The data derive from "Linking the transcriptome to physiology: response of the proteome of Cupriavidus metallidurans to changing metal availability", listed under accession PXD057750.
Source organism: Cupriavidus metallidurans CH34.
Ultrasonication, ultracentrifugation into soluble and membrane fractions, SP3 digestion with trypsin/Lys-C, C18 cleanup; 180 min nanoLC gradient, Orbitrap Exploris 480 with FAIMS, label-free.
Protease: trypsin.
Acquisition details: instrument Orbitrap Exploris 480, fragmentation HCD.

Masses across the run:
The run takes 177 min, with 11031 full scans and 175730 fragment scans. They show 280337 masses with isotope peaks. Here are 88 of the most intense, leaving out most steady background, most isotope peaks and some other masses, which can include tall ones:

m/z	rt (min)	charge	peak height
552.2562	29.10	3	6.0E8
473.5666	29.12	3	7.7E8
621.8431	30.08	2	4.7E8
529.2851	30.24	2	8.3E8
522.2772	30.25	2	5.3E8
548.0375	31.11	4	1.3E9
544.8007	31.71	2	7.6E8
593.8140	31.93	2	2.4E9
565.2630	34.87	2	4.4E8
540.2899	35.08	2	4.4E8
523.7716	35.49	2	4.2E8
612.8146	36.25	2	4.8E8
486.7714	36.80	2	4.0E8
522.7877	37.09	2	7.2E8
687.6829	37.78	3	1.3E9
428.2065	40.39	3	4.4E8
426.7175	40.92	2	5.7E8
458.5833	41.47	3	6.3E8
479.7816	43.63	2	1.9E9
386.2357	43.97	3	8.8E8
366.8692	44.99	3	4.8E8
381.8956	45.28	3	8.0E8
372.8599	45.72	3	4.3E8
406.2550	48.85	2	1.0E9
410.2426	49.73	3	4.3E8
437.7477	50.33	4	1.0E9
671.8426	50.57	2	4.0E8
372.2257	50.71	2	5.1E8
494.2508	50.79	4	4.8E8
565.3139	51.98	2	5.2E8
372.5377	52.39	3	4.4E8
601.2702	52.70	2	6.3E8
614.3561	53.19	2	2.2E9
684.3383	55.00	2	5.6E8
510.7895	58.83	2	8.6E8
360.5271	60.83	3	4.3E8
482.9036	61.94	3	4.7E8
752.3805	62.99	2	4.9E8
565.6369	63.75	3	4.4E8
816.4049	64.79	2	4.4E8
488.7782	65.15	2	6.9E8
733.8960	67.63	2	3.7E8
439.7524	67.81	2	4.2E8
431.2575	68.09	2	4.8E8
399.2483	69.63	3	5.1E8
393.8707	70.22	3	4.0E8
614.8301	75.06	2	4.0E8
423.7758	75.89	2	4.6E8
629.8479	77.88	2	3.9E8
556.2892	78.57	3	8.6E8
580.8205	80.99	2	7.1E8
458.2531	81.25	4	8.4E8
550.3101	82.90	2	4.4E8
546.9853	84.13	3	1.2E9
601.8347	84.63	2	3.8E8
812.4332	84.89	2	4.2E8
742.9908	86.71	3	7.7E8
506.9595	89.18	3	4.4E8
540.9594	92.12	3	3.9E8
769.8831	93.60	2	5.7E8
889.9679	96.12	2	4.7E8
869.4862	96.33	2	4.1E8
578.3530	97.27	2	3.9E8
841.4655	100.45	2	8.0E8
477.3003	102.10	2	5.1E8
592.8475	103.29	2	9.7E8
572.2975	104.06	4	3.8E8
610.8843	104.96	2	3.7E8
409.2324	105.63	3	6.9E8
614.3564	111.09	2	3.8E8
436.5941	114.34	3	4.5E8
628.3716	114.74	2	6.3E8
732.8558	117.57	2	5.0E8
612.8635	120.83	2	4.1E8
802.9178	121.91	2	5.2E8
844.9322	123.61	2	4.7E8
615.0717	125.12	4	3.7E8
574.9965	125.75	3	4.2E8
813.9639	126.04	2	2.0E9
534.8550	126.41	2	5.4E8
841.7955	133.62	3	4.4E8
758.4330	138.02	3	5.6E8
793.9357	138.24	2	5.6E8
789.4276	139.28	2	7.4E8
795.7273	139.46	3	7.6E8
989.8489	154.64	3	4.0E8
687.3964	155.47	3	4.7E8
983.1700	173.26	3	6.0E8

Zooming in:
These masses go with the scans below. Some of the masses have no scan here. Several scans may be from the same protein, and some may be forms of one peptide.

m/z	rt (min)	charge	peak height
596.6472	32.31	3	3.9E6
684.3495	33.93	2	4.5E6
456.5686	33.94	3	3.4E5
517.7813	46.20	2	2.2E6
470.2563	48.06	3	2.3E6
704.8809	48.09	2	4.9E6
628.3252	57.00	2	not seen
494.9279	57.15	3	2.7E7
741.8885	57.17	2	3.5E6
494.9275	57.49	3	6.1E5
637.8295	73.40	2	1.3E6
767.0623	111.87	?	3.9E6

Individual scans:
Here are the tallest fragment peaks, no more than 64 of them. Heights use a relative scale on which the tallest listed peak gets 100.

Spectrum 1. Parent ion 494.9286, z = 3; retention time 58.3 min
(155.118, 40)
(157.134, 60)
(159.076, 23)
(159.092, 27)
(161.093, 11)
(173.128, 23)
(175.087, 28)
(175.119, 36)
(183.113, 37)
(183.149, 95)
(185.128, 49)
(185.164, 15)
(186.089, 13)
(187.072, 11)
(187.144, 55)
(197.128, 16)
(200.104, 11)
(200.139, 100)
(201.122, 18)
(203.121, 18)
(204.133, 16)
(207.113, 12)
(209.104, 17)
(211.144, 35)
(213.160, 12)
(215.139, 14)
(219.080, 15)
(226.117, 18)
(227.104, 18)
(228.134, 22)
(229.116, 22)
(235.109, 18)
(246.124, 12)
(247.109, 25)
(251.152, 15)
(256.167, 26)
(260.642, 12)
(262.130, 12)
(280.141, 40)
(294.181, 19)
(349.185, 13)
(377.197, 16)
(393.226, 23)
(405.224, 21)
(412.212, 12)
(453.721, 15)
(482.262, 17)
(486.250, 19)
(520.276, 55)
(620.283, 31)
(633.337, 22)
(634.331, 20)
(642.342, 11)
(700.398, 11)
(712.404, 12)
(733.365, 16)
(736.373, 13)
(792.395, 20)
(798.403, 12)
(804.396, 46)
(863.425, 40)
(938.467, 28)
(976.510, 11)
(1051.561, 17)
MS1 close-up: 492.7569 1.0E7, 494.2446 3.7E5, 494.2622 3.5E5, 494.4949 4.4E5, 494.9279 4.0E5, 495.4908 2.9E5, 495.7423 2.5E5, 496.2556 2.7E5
Candidate peptides:
1) NIAAHLASANPEFK 0.99
Source protein: ATP synthase gamma chain (atpG, Q1LHK9)
Fragment matches: a2 (200.14) | b2 (228.13) | int. IAA (256.17) | y4^2+ (260.64) | int. AAH (280.14) | y2 (294.18) | int. IAAH (393.23) | y4 (520.28) | y7 (792.40) | y8 (863.43) | y9 (976.51)

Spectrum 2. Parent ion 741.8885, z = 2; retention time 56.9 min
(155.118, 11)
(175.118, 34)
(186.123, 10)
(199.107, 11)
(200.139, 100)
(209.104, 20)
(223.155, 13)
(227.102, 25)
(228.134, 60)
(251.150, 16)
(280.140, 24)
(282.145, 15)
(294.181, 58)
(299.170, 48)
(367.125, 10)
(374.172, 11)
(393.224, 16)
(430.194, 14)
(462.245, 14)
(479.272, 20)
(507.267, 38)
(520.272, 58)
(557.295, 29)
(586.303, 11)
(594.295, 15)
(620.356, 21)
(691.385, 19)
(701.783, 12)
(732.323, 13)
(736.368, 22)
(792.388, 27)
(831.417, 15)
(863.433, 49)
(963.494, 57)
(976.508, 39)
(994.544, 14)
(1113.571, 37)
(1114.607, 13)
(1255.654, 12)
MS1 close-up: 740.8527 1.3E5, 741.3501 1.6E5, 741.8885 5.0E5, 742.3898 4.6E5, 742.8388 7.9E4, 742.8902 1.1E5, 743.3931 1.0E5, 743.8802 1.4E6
The same neutral mass as scan 1, in a different charge state. The peaks in common include scan 1's b2, y2, y4, y7, y8 and y9.
Candidate peptides:
1) NIAAHLASANPEFK 0.99
Source protein: ATP synthase gamma chain (atpG, Q1LHK9)
Fragment matches: int. PE-28 (199.11) | a2 (200.14) | int. AH (209.10) | int. HL-28 (223.16) | int. PE (227.10) | b2 (228.13) | int. HL (251.15) | int. AAH (280.14) | b3-17 (282.15) | y2 (294.18) | b3 (299.17) | int. PEF (374.17) | int. IAAH (393.22) | a5 (479.27) | b5 (507.27) | y4 (520.27) | y10^2+ (557.30) | b12-18^2+ (586.30) | b6 (620.36) | b7 (691.39) | y7 (792.39) | y8 (863.43) | b10 (963.49) | y9 (976.51) | y10 (1113.57) | y12 (1255.65)

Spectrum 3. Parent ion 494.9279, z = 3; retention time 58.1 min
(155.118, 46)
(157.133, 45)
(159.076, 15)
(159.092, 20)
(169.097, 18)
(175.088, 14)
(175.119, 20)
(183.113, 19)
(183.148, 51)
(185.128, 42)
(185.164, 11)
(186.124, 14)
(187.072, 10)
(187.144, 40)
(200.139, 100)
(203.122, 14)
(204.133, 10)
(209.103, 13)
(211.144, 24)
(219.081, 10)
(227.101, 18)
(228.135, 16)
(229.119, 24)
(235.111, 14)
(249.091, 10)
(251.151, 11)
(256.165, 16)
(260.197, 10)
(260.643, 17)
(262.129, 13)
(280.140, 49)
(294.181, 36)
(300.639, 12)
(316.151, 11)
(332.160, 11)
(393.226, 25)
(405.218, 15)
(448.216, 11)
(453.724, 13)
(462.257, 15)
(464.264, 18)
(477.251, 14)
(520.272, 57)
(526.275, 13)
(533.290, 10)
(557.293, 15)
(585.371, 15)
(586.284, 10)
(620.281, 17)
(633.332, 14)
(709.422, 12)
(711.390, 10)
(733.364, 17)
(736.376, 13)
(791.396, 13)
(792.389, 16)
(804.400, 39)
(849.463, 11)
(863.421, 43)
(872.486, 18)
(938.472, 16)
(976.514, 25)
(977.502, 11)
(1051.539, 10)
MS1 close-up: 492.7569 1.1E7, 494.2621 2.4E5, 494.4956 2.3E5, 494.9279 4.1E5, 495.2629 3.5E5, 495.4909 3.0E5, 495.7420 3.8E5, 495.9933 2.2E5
The same neutral mass as scan 2, at another charge. Shared peaks include scan 2's b2, y2, y4, y7, y8, y9 and y10^2+.
Candidate peptides:
1) NIAAHLASANPEFK 0.99
Source protein: ATP synthase gamma chain (atpG, Q1LHK9)
Fragment matches: a2 (200.14) | b2 (228.14) | int. IAA (256.17) | y4^2+ (260.64) | int. AAH (280.14) | y2 (294.18) | int. IAAH (393.23) | y3-18 (405.22) | y4 (520.27) | y10^2+ (557.29) | y7 (792.39) | b9 (849.46) | y8 (863.42) | y9 (976.51)

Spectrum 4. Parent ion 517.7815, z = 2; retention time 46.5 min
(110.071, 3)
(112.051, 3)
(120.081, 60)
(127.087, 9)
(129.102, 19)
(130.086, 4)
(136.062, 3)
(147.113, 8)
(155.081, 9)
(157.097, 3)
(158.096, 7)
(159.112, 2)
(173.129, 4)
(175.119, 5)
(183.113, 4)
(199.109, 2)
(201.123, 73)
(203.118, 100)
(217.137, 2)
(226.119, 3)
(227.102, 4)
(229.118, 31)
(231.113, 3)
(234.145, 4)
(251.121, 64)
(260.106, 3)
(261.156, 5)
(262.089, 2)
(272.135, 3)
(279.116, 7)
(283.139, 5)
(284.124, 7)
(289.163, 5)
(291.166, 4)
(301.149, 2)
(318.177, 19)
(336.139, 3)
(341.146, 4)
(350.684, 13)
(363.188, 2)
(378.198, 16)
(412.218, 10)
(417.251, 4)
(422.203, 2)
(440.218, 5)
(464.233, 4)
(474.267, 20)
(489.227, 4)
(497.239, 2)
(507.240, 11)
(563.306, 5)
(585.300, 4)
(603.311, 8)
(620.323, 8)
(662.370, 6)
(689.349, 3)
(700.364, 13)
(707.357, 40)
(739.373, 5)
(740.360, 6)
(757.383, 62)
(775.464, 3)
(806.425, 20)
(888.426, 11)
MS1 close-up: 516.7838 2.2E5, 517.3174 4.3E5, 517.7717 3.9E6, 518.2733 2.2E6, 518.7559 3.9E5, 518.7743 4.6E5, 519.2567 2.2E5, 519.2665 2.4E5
Candidate peptides:
1) AGMIVVTTDK 0.90
Source protein: ATP synthase gamma chain (atpG, Q1LHK9)
Fragment matches: y1-18 (129.10) | y1-17 (130.09) | y1 (147.11) | b3 (260.11) | y3 (363.19) | y4 (464.23) | y5 (563.31) | y6 (662.37) | y7 (775.46)
Likely co-fragmented peptide: DLVSIESGSK (2+), giving b2 (229.12) | y2 (234.15) | y3 (291.17) | y4 (378.20) | y5 (507.24) | y6 (620.32) | y7 (707.36) | y8 (806.43) | b9 (888.43)

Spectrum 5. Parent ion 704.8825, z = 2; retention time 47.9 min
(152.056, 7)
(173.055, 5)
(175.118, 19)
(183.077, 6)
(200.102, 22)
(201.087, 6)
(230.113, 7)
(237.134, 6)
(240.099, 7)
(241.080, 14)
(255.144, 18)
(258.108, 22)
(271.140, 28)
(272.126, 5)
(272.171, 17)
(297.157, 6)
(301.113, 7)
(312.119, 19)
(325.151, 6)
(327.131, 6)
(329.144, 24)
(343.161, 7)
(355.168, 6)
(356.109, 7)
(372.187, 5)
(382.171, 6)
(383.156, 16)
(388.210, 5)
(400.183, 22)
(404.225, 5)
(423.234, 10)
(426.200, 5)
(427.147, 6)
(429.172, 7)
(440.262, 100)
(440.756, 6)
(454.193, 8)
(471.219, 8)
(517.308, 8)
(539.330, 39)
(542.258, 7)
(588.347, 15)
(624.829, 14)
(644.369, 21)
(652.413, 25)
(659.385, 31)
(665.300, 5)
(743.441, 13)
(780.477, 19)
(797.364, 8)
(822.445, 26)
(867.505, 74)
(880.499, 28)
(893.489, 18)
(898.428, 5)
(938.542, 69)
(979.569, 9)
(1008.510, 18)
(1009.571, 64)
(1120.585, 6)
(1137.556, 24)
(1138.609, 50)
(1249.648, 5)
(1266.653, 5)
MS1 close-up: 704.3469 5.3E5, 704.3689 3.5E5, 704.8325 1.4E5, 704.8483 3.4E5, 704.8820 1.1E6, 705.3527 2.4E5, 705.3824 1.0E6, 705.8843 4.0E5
Candidate peptides:
1) AAQEAASQIVPAPR 0.99
Source protein: Ribonuclease E (rne, Q1LKK9)
Fragment matches: y1 (175.12) | int. EA-18 (183.08) | int. AQ (200.10) | int. EA (201.09) | int. AAS (230.11) | int. QE-18 (240.10) | y2-17 (255.14) | int. QE (258.11) | b3 (271.14) | int. EAA (272.13) | y2 (272.17) | int. AQE (329.14) | a4 (372.19) | b4-18 (382.17) | b4-17 (383.16) | b4 (400.18) | y4-17 (423.23) | y4 (440.26) | b5-17 (454.19) | b5 (471.22) | y5 (539.33) | b6 (542.26) | y6 (652.41) | y7 (780.48) | y8 (867.51) | y9 (938.54) | y10 (1009.57) | y12-17 (1249.65)

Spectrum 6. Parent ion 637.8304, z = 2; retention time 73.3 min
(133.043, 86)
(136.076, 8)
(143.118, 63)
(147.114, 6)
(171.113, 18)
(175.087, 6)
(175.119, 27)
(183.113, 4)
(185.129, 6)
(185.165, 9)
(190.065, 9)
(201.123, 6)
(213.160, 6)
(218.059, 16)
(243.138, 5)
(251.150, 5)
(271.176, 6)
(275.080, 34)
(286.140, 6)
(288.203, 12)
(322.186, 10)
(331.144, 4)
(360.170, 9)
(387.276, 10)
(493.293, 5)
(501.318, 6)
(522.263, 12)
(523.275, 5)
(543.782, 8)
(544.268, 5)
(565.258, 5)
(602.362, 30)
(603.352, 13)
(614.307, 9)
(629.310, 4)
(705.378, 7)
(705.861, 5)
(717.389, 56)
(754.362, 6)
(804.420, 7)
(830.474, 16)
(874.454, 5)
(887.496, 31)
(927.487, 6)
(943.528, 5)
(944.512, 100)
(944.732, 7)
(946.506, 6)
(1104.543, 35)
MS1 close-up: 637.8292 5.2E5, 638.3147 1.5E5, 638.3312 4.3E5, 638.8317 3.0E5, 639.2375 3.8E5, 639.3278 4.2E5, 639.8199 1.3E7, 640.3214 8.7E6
Candidate peptides:
1) GLC[+57.0215]GGLN[+0.9840]TNVLR 0.95
Source protein: ATP synthase gamma chain (atpG, Q1LHK9)
Fragment matches: C(cam) immonium (133.04) | a2 (143.12) | b2 (171.11) | y1 (175.12) | int. VL-28 (185.17) | int. C[+57.0215]G-28 (190.07) | int. VL (213.16) | int. C[+57.0215]G (218.06) | y2-17 (271.18) | int. C[+57.0215]GG (275.08) | int. GLN[+0.9840] (286.14) | y2 (288.20) | b3 (331.14) | y3 (387.28) | y4 (501.32) | y10-17^2+ (544.27) | y5 (602.36) | precursor-17^2+ (629.31) | y6 (717.39) | y7 (830.47) | y8 (887.50) | y9-17 (927.49) | y9 (944.51) | y10 (1104.54)

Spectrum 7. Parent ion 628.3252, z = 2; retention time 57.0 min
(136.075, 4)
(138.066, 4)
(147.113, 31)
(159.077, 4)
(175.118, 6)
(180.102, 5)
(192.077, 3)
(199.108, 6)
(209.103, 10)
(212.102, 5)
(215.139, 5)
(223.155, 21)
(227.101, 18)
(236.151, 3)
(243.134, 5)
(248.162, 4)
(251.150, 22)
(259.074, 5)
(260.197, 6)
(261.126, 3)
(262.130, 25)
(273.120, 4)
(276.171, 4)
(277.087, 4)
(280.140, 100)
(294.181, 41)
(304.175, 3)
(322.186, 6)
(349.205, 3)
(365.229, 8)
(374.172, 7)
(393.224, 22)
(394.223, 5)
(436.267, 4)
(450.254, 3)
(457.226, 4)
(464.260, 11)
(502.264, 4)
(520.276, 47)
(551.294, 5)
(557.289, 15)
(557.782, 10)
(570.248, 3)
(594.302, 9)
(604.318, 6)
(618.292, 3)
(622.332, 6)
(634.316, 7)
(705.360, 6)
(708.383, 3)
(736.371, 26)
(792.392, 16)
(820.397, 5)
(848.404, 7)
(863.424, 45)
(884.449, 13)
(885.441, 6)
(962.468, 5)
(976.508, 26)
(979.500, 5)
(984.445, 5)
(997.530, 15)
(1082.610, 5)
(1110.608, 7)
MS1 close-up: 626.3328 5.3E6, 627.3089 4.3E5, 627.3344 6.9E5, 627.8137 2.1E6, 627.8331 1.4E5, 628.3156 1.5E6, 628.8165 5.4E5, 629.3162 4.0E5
Compared with scan 3, this peptide measures about 227.13 Da lighter. Recurring here: that scan's y2, y4, y7, y8, y9 and y10^2+. Shifted by that mass: that scan's b9 to 622.33 (b7 here).
Candidate peptides:
1) AAHLASANPEFK 0.99
Source protein: ATP synthase gamma chain (atpG, Q1LHK9)
Fragment matches: y1 (147.11) | int. AS (159.08) | int. PE-28 (199.11) | int. AH (209.10) | int. NP (212.10) | int. HL-28 (223.16) | int. PE (227.10) | int. HL (251.15) | b3-18 (262.13) | int. SAN (273.12) | y2-18 (276.17) | b3 (280.14) | y2 (294.18) | int. AHL (322.19) | a4 (365.23) | int. PEF (374.17) | b4 (393.22) | a5 (436.27) | b5 (464.26) | y4-18 (502.26) | y4 (520.28) | b6 (551.29) | y10^2+ (557.29) | b7-18 (604.32) | b7 (622.33) | y5 (634.32) | y6 (705.36) | a8 (708.38) | b8 (736.37) | y7 (792.39) | y8 (863.42) | b10 (962.47) | y9 (976.51)

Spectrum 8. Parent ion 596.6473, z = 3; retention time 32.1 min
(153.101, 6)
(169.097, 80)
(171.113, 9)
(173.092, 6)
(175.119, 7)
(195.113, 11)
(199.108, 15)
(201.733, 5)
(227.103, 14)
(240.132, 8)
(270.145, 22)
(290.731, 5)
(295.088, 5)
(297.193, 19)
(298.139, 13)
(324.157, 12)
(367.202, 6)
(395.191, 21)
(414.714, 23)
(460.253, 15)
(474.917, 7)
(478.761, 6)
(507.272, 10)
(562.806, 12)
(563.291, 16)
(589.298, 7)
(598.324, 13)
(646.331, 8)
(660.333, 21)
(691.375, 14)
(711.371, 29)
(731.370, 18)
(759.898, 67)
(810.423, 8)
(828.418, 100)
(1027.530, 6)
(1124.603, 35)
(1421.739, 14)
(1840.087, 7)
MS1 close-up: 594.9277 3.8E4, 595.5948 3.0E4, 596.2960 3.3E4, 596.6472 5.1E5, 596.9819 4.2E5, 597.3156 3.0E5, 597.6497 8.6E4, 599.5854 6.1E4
Candidate peptides:
1) PATPPEAPAKPAAETPSR 0.99
Source protein: Ribonuclease E (rne, Q1LKK9)
Fragment matches: b2 (169.10) | int. TP-28 (171.11) | int. AT (173.09) | y1 (175.12) | int. PP (195.11) | int. TP (199.11) | int. PE (227.10) | int. APA (240.13) | b3 (270.15) | int. PAK (297.19) | int. PEA (298.14) | int. PPE (324.16) | b4 (367.20) | int. PPEA (395.19) | y8^2+ (414.71) | y4 (460.25) | y9^2+ (478.76) | y11^2+ (562.81) | y5 (589.30) | y12^2+ (598.32) | y6 (660.33) | y14^2+ (711.37) | y7 (731.37) | y15^2+ (759.90) | y16^2+ (810.42) | y8 (828.42) | y11 (1124.60) | y14 (1421.74)

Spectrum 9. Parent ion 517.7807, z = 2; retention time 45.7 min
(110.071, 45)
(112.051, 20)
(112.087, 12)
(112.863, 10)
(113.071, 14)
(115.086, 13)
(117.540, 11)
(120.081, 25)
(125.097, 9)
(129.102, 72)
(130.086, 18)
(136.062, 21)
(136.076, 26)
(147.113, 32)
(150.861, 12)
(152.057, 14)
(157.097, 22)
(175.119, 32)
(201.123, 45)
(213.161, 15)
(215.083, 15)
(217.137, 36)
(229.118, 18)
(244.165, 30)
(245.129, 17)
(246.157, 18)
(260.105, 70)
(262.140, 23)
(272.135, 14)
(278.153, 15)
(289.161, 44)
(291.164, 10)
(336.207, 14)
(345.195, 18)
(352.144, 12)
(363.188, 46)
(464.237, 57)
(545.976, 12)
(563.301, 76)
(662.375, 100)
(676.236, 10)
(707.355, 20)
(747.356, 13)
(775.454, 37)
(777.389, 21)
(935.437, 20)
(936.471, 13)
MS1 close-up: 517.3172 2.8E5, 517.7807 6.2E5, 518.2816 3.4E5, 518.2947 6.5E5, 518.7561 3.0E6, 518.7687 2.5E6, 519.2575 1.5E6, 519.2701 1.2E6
The same precursor as scan 4. Shared peaks include scan 4's b3, y1, y3, y4, y5, y6 and y7.
Candidate peptides:
1) AGMIVVTTDK 0.99
Source protein: ATP synthase gamma chain (atpG, Q1LHK9)
Fragment matches: y1-18 (129.10) | y1-17 (130.09) | y1 (147.11) | b3 (260.11) | y2 (262.14) | y3 (363.19) | y4 (464.24) | y5 (563.30) | y6 (662.38) | y7 (775.45)

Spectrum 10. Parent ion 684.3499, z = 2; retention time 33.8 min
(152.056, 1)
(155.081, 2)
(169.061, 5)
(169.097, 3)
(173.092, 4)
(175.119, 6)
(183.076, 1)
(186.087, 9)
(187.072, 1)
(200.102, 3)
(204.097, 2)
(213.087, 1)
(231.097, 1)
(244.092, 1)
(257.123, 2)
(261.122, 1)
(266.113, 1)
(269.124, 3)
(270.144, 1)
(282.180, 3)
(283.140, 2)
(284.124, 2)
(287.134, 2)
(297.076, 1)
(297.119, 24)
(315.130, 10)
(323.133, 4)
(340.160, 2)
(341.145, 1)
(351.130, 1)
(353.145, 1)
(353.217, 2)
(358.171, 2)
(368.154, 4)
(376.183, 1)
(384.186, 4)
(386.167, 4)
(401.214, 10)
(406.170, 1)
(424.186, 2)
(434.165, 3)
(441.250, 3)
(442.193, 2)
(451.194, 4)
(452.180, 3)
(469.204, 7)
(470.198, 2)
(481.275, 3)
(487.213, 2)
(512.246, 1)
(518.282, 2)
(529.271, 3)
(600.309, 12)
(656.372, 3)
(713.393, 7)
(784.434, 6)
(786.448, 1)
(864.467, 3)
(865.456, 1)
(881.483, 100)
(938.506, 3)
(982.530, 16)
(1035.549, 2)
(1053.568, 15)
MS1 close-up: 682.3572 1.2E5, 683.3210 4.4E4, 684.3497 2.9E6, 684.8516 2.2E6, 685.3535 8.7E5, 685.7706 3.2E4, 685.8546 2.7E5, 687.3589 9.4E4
Candidate peptides:
1) EGQATPAIAQPER 0.99
Source protein: Ribonuclease E (rne, Q1LKK9)
Fragment matches: int. AT-18 (155.08) | b2-18 (169.06) | int. PA (169.10) | int. AT (173.09) | y1 (175.12) | int. GQ (186.09) | b2 (187.07) | int. QA (200.10) | int. GQA (257.12) | int. ATP (270.14) | int. PAI (282.18) | a3 (287.13) | b3-18 (297.12) | b3 (315.13) | int. PAIA (353.22) | a4 (358.17) | b4-18 (368.15) | y3-17 (384.19) | b4 (386.17) | y3 (401.21) | y8^2+ (441.25) | b5-18 (469.20) | int. PAIAQ (481.28) | b5 (487.21) | y4-17 (512.25) | y10-18^2+ (518.28) | y4 (529.27) | y5 (600.31) | y6 (713.39) | y7 (784.43) | y8 (881.48) | y9 (982.53) | y10-18 (1035.55) | y10 (1053.57)

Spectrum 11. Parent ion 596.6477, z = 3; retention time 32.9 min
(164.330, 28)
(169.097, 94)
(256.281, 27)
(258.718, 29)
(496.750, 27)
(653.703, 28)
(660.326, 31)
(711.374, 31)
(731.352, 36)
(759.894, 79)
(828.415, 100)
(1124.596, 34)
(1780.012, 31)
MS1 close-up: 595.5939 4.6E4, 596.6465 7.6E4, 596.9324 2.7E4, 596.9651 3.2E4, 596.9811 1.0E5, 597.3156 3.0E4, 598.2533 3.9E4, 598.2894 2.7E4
The same precursor as scan 8. Recurring here: scan 8's b2, y6, y8, y11, y14^2+ and y15^2+.
Candidate peptides:
1) PATPPEAPAKPAAETPSR 0.90
Source protein: Ribonuclease E (rne, Q1LKK9)
Fragment matches: b2 (169.10) | y6 (660.33) | y14^2+ (711.37) | y15^2+ (759.89) | y8 (828.42) | y11 (1124.60)

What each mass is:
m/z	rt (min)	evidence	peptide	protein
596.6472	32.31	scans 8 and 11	PATPPEAPAKPAAETPSR	rne
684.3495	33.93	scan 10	EGQATPAIAQPER	rne
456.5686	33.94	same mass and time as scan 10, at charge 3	EGQATPAIAQPER	rne
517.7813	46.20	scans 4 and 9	AGMIVVTTDK	atpG
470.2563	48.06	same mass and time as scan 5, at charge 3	AAQEAASQIVPAPR	rne
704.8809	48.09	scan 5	AAQEAASQIVPAPR	rne
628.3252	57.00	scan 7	AAHLASANPEFK	atpG
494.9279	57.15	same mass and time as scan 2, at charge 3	NIAAHLASANPEFK	atpG
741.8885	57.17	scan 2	NIAAHLASANPEFK	atpG
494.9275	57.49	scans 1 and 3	NIAAHLASANPEFK	atpG
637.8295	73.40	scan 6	GLC[+57.0215]GGLN[+0.9840]TNVLR	atpG
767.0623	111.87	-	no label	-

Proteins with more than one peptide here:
- Scans 1, 2, 3, 4, 6, 7 and 9: 4 peptides of ATP synthase gamma chain (atpG, Q1LHK9). These scans cover residues 51-64 and 76-97 of its 291 residues.
- Scans 5, 8, 10 and 11: 3 peptides of Ribonuclease E (rne, Q1LKK9). These scans cover residues 584-601, 682-694 and 988-1001 of its 1037 residues.